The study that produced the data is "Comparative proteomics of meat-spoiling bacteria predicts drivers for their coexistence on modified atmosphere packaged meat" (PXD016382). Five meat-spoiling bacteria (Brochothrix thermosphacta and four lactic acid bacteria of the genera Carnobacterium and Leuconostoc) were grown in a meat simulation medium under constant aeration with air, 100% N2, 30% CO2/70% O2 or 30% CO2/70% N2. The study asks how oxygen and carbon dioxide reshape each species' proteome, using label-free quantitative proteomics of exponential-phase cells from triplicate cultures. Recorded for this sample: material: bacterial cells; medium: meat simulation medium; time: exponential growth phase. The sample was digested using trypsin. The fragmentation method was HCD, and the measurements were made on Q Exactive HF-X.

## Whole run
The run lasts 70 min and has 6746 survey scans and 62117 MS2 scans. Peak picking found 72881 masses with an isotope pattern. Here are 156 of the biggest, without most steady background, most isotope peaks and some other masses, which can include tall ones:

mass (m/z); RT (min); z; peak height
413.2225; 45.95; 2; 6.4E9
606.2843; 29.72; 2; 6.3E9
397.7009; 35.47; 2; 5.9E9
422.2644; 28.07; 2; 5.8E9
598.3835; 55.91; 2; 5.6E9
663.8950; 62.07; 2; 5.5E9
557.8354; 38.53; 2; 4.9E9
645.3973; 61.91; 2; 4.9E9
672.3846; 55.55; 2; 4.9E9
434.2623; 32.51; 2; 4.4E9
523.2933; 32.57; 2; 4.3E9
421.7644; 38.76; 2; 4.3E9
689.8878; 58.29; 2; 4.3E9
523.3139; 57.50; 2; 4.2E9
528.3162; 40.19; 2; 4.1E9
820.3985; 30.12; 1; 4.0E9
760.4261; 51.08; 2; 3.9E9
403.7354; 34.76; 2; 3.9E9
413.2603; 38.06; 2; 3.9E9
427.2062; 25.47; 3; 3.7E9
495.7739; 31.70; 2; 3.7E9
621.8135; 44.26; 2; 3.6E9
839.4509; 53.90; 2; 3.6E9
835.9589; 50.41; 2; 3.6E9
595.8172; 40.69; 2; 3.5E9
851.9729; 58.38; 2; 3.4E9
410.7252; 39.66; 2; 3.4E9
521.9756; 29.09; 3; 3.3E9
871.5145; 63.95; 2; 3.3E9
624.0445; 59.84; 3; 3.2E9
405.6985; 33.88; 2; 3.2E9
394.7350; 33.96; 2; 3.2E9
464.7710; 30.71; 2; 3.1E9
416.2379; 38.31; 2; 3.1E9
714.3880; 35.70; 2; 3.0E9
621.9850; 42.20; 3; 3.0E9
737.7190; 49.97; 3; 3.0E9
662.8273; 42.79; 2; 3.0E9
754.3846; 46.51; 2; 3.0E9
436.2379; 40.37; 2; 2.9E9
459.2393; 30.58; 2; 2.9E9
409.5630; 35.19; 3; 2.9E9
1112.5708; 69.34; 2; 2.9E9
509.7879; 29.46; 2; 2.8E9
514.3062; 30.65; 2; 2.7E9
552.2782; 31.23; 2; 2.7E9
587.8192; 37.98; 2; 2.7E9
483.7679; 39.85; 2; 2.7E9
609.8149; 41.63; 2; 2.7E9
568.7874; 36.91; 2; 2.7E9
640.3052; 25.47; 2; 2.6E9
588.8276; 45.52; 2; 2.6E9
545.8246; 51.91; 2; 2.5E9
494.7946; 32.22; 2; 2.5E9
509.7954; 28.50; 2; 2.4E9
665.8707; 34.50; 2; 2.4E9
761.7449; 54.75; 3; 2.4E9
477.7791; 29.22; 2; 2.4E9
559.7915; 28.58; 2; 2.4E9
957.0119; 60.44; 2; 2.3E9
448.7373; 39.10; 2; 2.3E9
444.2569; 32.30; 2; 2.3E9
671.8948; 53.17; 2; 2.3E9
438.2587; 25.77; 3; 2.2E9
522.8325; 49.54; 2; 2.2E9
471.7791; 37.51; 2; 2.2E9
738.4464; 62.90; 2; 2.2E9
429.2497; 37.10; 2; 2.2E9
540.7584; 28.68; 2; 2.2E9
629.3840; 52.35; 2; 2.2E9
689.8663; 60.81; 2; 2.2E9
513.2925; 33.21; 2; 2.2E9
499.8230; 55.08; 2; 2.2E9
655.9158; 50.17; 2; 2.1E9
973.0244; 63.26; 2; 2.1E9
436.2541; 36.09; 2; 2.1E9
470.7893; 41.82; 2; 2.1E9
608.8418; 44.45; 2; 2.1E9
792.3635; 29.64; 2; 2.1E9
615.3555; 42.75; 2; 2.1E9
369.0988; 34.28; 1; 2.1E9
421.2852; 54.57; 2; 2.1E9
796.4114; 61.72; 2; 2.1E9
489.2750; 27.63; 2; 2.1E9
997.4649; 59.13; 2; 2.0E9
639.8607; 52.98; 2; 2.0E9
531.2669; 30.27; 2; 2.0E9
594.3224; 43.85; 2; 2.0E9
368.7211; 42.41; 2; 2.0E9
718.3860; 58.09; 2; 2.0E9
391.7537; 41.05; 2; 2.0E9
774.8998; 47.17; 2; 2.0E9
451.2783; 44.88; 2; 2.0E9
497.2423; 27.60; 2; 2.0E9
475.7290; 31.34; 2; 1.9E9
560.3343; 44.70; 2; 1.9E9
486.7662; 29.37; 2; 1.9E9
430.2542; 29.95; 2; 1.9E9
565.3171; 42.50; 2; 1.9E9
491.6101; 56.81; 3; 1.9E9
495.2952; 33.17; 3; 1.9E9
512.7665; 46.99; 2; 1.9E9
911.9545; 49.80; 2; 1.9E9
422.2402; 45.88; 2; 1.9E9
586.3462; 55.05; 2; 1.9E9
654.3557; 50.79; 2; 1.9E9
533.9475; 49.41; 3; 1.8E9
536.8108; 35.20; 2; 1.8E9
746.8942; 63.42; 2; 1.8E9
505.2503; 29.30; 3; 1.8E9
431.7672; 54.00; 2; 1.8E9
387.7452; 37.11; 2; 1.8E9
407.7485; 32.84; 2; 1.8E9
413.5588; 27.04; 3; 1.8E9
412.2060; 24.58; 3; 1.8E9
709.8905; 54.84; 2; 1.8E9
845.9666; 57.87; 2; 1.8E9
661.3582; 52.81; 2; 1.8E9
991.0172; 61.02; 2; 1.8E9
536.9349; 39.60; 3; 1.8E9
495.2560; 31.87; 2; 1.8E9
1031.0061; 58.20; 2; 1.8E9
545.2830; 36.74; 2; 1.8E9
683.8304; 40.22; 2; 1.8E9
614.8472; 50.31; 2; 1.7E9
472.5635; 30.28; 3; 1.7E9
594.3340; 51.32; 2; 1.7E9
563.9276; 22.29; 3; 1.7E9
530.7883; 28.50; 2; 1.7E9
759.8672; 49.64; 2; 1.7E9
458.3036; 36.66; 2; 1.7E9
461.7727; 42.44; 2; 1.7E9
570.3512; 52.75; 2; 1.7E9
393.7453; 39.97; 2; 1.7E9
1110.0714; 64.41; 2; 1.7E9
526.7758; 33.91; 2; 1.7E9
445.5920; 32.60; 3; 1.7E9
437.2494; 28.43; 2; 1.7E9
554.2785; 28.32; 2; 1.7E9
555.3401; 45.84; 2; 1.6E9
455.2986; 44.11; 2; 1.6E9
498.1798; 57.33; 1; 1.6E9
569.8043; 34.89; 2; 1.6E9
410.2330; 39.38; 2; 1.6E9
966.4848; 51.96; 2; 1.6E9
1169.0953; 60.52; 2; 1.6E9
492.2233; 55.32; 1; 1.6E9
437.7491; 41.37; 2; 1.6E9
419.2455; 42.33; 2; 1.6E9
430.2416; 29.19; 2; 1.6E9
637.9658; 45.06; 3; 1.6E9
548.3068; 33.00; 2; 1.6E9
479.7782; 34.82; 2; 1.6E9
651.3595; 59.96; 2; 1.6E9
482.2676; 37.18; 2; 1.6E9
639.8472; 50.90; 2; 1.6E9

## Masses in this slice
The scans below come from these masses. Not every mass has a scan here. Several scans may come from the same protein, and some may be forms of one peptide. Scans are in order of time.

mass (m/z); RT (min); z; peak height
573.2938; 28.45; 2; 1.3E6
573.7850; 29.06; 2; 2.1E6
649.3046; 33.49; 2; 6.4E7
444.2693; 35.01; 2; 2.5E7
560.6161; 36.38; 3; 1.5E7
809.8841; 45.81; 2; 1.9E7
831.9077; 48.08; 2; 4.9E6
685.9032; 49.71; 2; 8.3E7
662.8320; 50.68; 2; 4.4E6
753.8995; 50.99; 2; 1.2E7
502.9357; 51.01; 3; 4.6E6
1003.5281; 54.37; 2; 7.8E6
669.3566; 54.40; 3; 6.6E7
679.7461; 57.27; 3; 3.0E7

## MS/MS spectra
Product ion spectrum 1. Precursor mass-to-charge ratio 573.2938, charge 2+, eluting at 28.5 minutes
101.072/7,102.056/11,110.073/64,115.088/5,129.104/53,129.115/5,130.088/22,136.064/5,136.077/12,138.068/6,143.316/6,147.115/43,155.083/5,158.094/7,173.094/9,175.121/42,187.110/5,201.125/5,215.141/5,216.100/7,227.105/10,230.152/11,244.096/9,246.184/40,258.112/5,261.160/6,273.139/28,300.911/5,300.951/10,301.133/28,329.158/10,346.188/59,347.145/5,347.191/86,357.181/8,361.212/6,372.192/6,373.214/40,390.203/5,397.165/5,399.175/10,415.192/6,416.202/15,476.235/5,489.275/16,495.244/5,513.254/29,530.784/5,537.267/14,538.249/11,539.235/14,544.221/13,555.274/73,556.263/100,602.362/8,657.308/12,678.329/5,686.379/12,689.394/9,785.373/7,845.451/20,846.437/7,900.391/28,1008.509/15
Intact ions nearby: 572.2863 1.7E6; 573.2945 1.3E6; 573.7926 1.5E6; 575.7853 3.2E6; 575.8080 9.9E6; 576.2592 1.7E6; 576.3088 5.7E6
Putative peptide: HYNEIQDVK
Confidence in the match: 99%
Peak identities: 101.072 is Imm-Q, 102.056 is Imm-E, 110.073 is Imm-H, 129.104 is y1-18, 130.088 is y1-17, 136.077 is Imm-Y, 147.115 is y1, 246.184 is y2, 273.139 is a2, 301.133 is b2, 329.158 is b5^2, 357.181 is internal NEI, 361.212 is y3, 397.165 is b3-18, 489.275 is y4, 544.221 is b4, 602.362 is y5, 657.308 is b5, 785.373 is b6, 845.451 is y7, 900.391 is b7, 1008.509 is y8

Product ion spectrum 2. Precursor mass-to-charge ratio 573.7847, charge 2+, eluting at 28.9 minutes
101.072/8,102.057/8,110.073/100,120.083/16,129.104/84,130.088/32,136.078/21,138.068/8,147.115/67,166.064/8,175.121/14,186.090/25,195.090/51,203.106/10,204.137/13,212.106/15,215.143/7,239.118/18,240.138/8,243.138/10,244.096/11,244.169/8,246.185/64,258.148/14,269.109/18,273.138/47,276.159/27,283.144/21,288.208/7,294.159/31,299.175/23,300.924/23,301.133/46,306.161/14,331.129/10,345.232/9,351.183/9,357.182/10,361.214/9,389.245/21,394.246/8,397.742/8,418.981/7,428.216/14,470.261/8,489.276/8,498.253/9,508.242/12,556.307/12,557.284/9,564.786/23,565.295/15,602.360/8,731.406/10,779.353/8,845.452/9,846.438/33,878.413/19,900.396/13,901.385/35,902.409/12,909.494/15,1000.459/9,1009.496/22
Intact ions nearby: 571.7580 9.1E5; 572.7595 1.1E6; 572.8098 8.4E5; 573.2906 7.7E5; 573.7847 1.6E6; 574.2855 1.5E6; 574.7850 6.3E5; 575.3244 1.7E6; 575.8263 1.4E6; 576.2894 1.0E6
Against scan 1, this peptide measures about 0.98 Da heavier. The peaks in common include that scan's b2, y1, y2, y3, y4 and y5. Moved by the same mass: that scan's b7 to 901.385, y7 to 846.438, y8 to 1009.496.
Putative peptide: HYN[Deamidated]EIQDVK
Confidence in the match: 99%
Peak identities: 101.072 is Imm-Q, 102.057 is Imm-E, 110.073 is Imm-H, 129.104 is y1-18, 130.088 is y1-17, 136.078 is Imm-Y, 147.115 is y1, 246.185 is y2, 273.138 is a2, 301.133 is b2, 357.182 is internal IQD, 361.214 is y3, 489.276 is y4, 602.360 is y5, 731.406 is y6, 846.438 is y7, 901.385 is b7, 1000.459 is b8, 1009.496 is y8

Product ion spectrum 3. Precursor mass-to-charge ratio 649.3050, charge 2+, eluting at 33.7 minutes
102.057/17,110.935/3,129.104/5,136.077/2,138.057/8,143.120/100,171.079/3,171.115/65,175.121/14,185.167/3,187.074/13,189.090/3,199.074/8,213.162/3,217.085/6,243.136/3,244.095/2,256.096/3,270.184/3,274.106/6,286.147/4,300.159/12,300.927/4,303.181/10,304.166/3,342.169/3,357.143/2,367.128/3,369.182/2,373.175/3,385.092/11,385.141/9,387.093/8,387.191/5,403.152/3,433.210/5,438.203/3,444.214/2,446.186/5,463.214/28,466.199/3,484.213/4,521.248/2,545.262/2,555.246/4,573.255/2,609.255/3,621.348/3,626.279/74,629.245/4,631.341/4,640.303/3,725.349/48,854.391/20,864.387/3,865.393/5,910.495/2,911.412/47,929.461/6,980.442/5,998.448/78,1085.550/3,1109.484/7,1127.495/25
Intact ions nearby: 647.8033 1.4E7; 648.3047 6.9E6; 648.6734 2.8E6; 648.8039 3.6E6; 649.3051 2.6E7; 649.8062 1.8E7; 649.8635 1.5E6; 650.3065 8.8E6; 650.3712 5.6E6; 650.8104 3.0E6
Putative peptide: GLESGEVYC[Carbamidomethyl]QR
Confidence in the match: 99%
Peak identities: 102.057 is Imm-E, 136.077 is Imm-Y, 143.120 is a2, 171.115 is b2, 175.121 is y1, 187.074 is internal GE, 189.090 is internal ES-28, 199.074 is internal ES-18, 217.085 is internal ES, 243.136 is internal LE, 256.096 is internal ESG-18, 274.106 is internal ESG, 300.159 is b3, 303.181 is y2, 369.182 is b4-18, 373.175 is internal SGEV, 387.191 is b4, 403.152 is internal ESGE, 444.214 is b5, 446.186 is y3-17, 463.214 is y3, 545.262 is a6, 555.246 is b6-18, 573.255 is b6, 609.255 is y4-17, 626.279 is y4, 640.303 is p-18^2, 725.349 is y5, 854.391 is y6, 911.412 is y7, 980.442 is y8-18, 998.448 is y8, 1109.484 is y9-18, 1127.495 is y9

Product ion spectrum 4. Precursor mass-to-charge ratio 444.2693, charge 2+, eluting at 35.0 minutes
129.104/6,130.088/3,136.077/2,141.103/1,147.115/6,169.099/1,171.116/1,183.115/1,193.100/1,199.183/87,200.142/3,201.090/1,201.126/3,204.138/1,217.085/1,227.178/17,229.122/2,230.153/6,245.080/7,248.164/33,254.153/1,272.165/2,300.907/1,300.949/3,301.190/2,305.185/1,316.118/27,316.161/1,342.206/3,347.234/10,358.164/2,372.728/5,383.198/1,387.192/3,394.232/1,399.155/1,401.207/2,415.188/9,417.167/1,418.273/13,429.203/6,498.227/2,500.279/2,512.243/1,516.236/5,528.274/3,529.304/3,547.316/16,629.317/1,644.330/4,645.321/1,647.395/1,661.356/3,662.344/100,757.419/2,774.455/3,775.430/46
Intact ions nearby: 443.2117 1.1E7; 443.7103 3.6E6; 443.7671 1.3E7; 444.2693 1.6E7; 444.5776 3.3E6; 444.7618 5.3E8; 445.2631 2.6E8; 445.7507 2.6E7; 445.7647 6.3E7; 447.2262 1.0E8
Putative peptide: LLNEIGTK
Confidence in the match: 99%
Peak identities: 129.104 is y1-18, 130.088 is y1-17, 147.115 is y1, 171.116 is internal IG, 199.183 is a2, 201.126 is y4-17^2, 227.178 is b2, 230.153 is y2-18, 248.164 is y2, 254.153 is internal IGT-18, 272.165 is internal IGT, 305.185 is y3, 401.207 is internal EIGT, 418.273 is y4, 529.304 is y5-18, 547.316 is y5, 644.330 is y6-17, 661.356 is y6, 757.419 is y7-17
Looks chimeric with: LLDEAVTK, 2+, precursor 444.76. Ions: 342.206 is b3, 347.234 is y3, 662.344 is y6, 775.430 is y7

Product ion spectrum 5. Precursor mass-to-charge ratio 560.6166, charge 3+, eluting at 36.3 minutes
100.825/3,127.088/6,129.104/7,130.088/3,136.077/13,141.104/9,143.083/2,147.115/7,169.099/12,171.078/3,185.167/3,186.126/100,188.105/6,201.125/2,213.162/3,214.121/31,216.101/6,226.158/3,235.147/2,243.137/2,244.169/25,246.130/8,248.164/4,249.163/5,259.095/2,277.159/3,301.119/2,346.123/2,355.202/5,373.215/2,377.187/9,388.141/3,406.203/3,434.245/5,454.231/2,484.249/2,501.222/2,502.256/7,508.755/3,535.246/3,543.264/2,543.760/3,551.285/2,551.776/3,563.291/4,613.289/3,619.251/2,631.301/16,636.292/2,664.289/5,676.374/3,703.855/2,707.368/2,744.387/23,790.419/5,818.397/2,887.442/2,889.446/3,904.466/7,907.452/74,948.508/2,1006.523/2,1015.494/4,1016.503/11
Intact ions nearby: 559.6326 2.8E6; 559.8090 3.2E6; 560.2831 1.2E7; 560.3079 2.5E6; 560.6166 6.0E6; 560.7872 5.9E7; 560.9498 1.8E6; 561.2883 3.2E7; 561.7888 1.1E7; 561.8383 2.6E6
Putative peptide: C[Carbamidomethyl]IGC[Carbamidomethyl]GAIIQTTDKDK
Confidence in the match: 90%
Peak identities: 129.104 is y1-18, 130.088 is y1-17, 147.115 is y1, 246.130 is a2, 373.215 is y3-17, 703.855 is y13^2, 707.368 is y6, 818.397 is y7-17, 948.508 is y8

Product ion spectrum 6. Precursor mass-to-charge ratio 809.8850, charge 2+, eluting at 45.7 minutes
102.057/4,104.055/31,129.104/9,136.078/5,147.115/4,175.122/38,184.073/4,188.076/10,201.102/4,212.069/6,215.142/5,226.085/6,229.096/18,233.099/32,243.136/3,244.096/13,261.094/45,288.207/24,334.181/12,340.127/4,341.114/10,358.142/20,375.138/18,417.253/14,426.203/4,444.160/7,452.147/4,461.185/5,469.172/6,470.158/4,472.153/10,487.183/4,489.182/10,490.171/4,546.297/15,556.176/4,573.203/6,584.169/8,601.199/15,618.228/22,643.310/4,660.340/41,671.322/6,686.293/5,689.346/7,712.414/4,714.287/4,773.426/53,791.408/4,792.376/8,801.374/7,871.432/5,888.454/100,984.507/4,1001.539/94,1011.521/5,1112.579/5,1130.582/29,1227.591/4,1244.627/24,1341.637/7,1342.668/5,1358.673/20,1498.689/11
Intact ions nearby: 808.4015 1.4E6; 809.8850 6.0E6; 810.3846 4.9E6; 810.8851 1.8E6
Putative peptide: MENNELDLNEEIR
Confidence in the match: 99%
Peak identities: 102.057 is Imm-E, 104.055 is Imm-M, 175.122 is y1, 201.102 is internal NN-28, 215.142 is internal EL-28, 226.085 is internal EN-18, 229.096 is internal NN, 233.099 is a2, 243.136 is internal EL, 244.096 is internal EN, 261.094 is b2, 288.207 is y2, 340.127 is internal ENN-18, 358.142 is internal ENN, 375.138 is b3, 417.253 is y3, 461.185 is a4, 472.153 is b4-17, 487.183 is internal ENNE, 489.182 is b4, 546.297 is y4, 601.199 is b5-17, 618.228 is b5, 643.310 is y5-17, 660.340 is y5, 671.322 is y11-17^2, 714.287 is b6-17, 773.426 is y6, 801.374 is p-17^2, 871.432 is y7-17, 888.454 is y7, 984.507 is y8-17, 1001.539 is y8, 1112.579 is y9-18, 1130.582 is y9, 1244.627 is y10, 1341.637 is y11-17, 1358.673 is y11

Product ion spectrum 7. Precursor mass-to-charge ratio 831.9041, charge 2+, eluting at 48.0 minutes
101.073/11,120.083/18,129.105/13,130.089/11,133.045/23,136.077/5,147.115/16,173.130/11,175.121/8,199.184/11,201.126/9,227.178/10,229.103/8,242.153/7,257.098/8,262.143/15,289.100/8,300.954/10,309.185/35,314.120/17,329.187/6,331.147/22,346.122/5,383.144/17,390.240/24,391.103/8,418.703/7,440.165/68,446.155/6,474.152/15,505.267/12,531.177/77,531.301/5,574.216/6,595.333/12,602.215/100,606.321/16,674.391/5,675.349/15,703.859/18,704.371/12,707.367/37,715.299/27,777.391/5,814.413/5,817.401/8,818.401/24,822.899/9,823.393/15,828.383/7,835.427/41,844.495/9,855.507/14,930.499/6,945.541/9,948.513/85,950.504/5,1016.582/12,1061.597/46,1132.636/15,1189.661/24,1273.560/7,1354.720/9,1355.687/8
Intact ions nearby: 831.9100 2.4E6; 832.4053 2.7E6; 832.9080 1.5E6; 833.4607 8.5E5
Against scan 5, the neutral mass is about 17.03 Da lighter. Shared peaks include that scan's y1, y6, y8 and y13^2.
Putative peptide: C[Pyro-carbamidomethyl]IGC[Carbamidomethyl]GAIIQTTDKDK
Confidence in the match: 75%
Peak identities: 101.073 is Imm-Q, 129.105 is y1-18, 130.089 is y1-17, 133.045 is Imm-C(cam), 147.115 is y1, 199.184 is internal II-28, 227.178 is internal II, 229.103 is a2, 242.153 is internal IQ, 257.098 is b2, 262.143 is y2, 289.100 is internal C[Carbamidomethyl]GA, 314.120 is b3, 331.147 is internal IGC[Carbamidomethyl], 346.122 is internal GC[Carbamidomethyl]GA, 390.240 is y3, 446.155 is a4, 474.152 is b4, 505.267 is y4, 531.177 is b5, 531.301 is y9^2, 574.216 is a6, 595.333 is y11^2, 602.215 is b6, 606.321 is y5, 675.349 is y12^2, 703.859 is y13^2, 707.367 is y6, 715.299 is b7, 818.401 is y7-17, 822.899 is p-18^2, 823.393 is p-17^2, 828.383 is b8, 835.427 is y7, 930.499 is y8-18, 948.513 is y8, 1061.597 is y9, 1132.636 is y10, 1189.661 is y11

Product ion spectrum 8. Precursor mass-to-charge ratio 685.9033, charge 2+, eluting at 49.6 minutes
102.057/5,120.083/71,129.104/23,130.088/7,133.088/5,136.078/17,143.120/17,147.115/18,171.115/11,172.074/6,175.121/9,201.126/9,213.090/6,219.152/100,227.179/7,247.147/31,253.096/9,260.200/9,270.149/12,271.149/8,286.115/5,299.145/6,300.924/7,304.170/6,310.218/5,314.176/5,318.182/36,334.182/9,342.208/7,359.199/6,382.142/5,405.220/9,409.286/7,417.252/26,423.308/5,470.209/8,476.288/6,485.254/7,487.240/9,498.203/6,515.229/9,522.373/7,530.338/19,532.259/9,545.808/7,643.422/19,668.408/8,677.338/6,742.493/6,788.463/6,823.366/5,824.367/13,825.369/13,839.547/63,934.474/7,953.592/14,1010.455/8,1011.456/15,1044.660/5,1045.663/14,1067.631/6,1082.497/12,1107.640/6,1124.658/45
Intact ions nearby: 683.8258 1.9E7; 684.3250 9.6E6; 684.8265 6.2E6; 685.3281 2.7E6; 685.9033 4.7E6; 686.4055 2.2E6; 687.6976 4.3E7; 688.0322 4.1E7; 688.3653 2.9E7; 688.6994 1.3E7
Putative peptide: FVGNNPVLLVGNK
Confidence in the match: 99%
Peak identities: 120.083 is Imm-F, 129.104 is y1-18, 130.088 is y1-17, 147.115 is y1, 172.074 is internal GN, 219.152 is a2, 227.179 is internal LL, 247.147 is b2, 304.170 is b3, 310.218 is internal PVL, 318.182 is y3, 417.252 is y4, 515.229 is b5-17, 522.373 is internal PVLLV, 530.338 is y5, 532.259 is b5, 643.422 is y6, 742.493 is y7, 839.547 is y8, 953.592 is y9, 1067.631 is y10, 1107.640 is y11-17, 1124.658 is y11

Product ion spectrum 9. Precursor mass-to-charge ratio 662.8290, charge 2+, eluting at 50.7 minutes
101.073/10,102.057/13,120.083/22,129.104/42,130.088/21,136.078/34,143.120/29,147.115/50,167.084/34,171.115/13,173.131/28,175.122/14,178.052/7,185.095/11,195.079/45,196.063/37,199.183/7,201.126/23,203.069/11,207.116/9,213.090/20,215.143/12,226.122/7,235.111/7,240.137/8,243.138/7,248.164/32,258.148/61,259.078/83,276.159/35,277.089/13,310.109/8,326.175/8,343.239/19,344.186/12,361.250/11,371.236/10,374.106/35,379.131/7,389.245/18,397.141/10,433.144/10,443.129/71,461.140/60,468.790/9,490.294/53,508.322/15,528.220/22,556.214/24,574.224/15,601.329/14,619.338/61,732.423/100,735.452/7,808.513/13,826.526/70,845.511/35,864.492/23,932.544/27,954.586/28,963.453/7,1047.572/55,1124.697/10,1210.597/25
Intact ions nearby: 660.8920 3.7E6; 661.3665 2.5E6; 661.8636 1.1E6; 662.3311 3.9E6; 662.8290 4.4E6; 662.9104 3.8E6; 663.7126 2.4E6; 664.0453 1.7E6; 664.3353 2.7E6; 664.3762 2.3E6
Putative peptide: EM[Oxidation]DSLLETIEK selected as M+1
Confidence in the match: 99%
Peak identities: 102.057 is a1, 129.104 is y1-18, 130.088 is y1-17, 147.115 is y1, 173.131 is internal SL-28, 201.126 is internal SL, 203.069 is internal DS, 213.090 is b2-64, 215.143 is internal TI, 243.138 is internal LE, 258.148 is y2-18, 259.078 is b2-18, 276.159 is y2, 277.089 is b2, 326.175 is internal LET-18, 344.186 is internal LET, 371.236 is y3-18, 374.106 is b3-18, 389.245 is y3, 461.140 is b4-18, 490.294 is y4, 574.224 is b5-18, 601.329 is y5-18, 619.338 is y5, 732.423 is y6, 845.511 is y7, 932.544 is y8, 1047.572 is y9

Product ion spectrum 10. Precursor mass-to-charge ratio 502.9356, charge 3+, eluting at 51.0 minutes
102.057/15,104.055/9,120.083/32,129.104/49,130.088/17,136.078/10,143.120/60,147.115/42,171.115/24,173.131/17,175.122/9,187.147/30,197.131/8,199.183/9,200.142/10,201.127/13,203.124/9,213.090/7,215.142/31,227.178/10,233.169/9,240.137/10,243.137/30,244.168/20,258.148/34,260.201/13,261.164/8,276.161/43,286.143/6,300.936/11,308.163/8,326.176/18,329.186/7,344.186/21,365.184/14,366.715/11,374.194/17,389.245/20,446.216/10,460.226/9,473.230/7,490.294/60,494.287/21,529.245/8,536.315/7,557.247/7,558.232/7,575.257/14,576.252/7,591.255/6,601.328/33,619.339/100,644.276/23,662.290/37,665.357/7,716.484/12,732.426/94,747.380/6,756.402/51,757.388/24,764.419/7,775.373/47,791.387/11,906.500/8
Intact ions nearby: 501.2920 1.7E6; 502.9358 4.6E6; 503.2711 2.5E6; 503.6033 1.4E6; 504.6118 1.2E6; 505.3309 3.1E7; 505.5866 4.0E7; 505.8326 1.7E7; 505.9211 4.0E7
Putative peptide: AKEMDSLLETIEK
Confidence in the match: 99%
Peak identities: 102.057 is Imm-E, 104.055 is Imm-M, 129.104 is y1-18, 130.088 is y1-17, 147.115 is y1, 173.131 is internal SL-28, 187.147 is internal TI-28, 197.131 is internal TI-18, 199.183 is internal LL-28, 200.142 is b2, 201.127 is internal SL, 215.142 is internal TI, 227.178 is internal LL, 243.137 is internal LE, 258.148 is y2-18, 276.161 is y2, 326.176 is internal LET-18, 329.186 is b3, 344.186 is internal LET, 366.715 is y6^2, 389.245 is y3, 460.226 is b4, 473.230 is internal ETIE, 490.294 is y4, 557.247 is b5-18, 558.232 is b5-17, 575.257 is b5, 601.328 is y5-18, 619.339 is y5, 644.276 is b6-18, 662.290 is b6, 732.426 is y6, 747.380 is a7, 775.373 is b7

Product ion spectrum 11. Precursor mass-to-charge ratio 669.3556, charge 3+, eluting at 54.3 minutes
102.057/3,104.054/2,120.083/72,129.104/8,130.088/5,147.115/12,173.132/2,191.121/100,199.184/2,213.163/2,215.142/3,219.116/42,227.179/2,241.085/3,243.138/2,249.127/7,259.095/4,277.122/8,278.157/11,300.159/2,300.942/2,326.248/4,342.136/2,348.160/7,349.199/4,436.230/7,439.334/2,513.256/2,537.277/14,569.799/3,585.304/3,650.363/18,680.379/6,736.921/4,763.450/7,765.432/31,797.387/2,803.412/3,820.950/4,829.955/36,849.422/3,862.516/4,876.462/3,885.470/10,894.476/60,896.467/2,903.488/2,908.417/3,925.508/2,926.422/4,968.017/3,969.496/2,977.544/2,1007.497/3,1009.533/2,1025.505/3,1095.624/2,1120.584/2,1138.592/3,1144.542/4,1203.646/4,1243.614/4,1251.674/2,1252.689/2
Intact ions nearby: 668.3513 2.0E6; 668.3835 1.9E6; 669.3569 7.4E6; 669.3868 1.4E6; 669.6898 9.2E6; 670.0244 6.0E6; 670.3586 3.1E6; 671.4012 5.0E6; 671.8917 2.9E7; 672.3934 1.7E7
Putative peptide: AFEEGLRPEDVILTSAMK
Confidence in the match: 99%
Peak identities: 102.057 is Imm-E, 104.054 is Imm-M, 120.083 is Imm-F, 129.104 is y1-18, 130.088 is y1-17, 147.115 is y1, 191.121 is a2, 199.184 is internal IL-28, 213.163 is internal VI, 215.142 is internal LT, 219.116 is b2, 227.179 is internal IL, 241.085 is internal EE-18, 249.127 is internal FE-28, 259.095 is internal EE, 277.122 is internal FE, 278.157 is y2, 300.159 is internal EGL, 326.248 is internal VIL, 342.136 is internal PED, 348.160 is b3, 349.199 is y3, 436.230 is y4, 537.277 is y5, 650.363 is y6, 680.379 is y12^2, 736.921 is y13^2, 763.450 is y7, 765.432 is y14^2, 803.412 is b7, 820.950 is y15-18^2, 829.955 is y15^2, 862.516 is y8, 885.470 is y16-18^2, 894.476 is y16^2, 968.017 is y17^2, 977.544 is y9, 1144.542 is b10, 1203.646 is y11, 1243.614 is b11

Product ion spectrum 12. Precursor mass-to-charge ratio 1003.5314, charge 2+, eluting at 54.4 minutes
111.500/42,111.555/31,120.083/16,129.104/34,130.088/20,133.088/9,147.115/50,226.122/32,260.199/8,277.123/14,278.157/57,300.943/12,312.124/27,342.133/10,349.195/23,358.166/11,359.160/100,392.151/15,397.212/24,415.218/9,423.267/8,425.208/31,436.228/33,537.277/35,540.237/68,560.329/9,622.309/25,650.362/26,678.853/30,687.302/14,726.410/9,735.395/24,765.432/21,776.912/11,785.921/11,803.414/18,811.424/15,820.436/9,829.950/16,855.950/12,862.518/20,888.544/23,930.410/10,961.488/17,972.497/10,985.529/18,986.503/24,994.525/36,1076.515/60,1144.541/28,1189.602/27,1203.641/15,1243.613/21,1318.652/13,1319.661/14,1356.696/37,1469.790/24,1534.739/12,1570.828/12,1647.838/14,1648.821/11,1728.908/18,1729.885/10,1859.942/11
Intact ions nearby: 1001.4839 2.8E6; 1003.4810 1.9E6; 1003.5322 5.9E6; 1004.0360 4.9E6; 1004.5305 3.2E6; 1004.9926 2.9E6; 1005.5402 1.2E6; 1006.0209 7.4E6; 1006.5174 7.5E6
The same neutral mass as scan 11, in a different charge state and at about the same time. Shared peaks include that scan's y3, y4, y5, y6, y8, y11, y14^2 and y15^2.
Putative peptide: AFEEGLRPEDVILTSAMK
Confidence in the match: 99%
Peak identities: 120.083 is Imm-F, 129.104 is y1-18, 130.088 is y1-17, 147.115 is y1, 277.123 is internal FE, 278.157 is y2, 342.133 is internal PED, 349.195 is y3, 436.228 is y4, 537.277 is y5, 622.309 is b11^2, 650.362 is y6, 678.853 is b12^2, 735.395 is b13^2, 765.432 is y14^2, 776.912 is b14-18^2, 785.921 is b14^2, 803.414 is b7, 820.436 is b15-18^2, 829.950 is y15^2, 855.950 is b16-18^2, 862.518 is y8, 994.525 is p-18^2, 1144.541 is b10, 1203.641 is y11, 1243.613 is b11, 1356.696 is b12, 1469.790 is b13, 1570.828 is b14, 1728.908 is b16, 1859.942 is b17

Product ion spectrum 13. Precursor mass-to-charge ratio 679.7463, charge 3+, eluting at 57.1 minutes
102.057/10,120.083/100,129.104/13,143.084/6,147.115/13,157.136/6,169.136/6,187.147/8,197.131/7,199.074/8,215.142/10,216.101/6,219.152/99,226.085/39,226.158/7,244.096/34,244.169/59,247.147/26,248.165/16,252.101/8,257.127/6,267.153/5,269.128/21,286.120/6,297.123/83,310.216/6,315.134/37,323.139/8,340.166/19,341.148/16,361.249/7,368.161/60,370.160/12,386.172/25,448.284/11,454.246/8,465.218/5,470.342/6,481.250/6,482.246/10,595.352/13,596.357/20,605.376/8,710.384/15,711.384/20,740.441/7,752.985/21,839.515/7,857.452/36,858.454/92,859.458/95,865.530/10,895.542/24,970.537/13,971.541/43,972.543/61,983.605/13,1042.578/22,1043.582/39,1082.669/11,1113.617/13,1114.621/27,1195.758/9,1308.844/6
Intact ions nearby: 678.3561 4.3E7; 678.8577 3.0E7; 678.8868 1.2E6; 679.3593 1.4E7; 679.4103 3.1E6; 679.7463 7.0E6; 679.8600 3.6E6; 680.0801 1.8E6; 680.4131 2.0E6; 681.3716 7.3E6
Putative peptide: FVGNNPVLLVGNKVDLLPK selected as M+1
Confidence in the match: 99%
Peak identities: 120.083 is Imm-F, 129.104 is y1-18, 147.115 is y1, 219.152 is a2, 226.158 is y2-18, 244.169 is y2, 247.147 is b2, 286.120 is internal GNN, 310.216 is internal PVL, 470.342 is y4, 752.985 is y14^2, 895.542 is y17^2, 983.605 is y9, 1082.669 is y10, 1195.758 is y11, 1308.844 is y12

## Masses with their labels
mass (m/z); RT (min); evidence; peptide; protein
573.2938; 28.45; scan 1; HYNEIQDVK; Ribosome biogenesis GTPase YqeH (A0A2R8A1F5)
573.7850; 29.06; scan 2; HYN[Deamidated]EIQDVK; Ribosome biogenesis GTPase YqeH (A0A2R8A1F5)
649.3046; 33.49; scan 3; GLESGEVYC[Carbamidomethyl]QR; Ribosome biogenesis GTPase YqeH (A0A2R8A1F5)
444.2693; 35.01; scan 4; LLNEIGTK; Ribosome biogenesis GTPase YqeH (A0A2R8A1F5)
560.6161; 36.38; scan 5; C[Carbamidomethyl]IGC[Carbamidomethyl]GAIIQTTDKDK; Ribosome biogenesis GTPase YqeH (A0A2R8A1F5)
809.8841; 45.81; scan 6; MENNELDLNEEIR; Ribosome biogenesis GTPase YqeH (A0A2R8A1F5)
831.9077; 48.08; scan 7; C[Pyro-carbamidomethyl]IGC[Carbamidomethyl]GAIIQTTDKDK (uncertain); Ribosome biogenesis GTPase YqeH (A0A2R8A1F5), if the peptide is right
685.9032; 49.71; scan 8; FVGNNPVLLVGNK; Ribosome biogenesis GTPase YqeH (A0A2R8A1F5)
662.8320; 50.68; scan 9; EM[Oxidation]DSLLETIEK selected as M+1; Ribosome biogenesis GTPase YqeH (A0A2R8A1F5)
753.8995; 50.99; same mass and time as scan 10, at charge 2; AKEMDSLLETIEK; Ribosome biogenesis GTPase YqeH (A0A2R8A1F5)
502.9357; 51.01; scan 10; AKEMDSLLETIEK; Ribosome biogenesis GTPase YqeH (A0A2R8A1F5)
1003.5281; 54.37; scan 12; AFEEGLRPEDVILTSAMK; Ribosome biogenesis GTPase YqeH (A0A2R8A1F5)
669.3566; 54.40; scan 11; AFEEGLRPEDVILTSAMK; Ribosome biogenesis GTPase YqeH (A0A2R8A1F5)
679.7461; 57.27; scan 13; FVGNNPVLLVGNKVDLLPK selected as M+1; Ribosome biogenesis GTPase YqeH (A0A2R8A1F5)

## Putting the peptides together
- Scans 1, 2, 3, 4, 5, 6, 8, 9, 10, 11, 12 and 13: 10 peptides of Ribosome biogenesis GTPase YqeH (CKN69_12230, A0A2R8A1F5). These scans cover residues 1-28, 40-50, 56-64, 73-80, 104-122 and 137-167 of its 377 residues. Scan 7 may belong here too.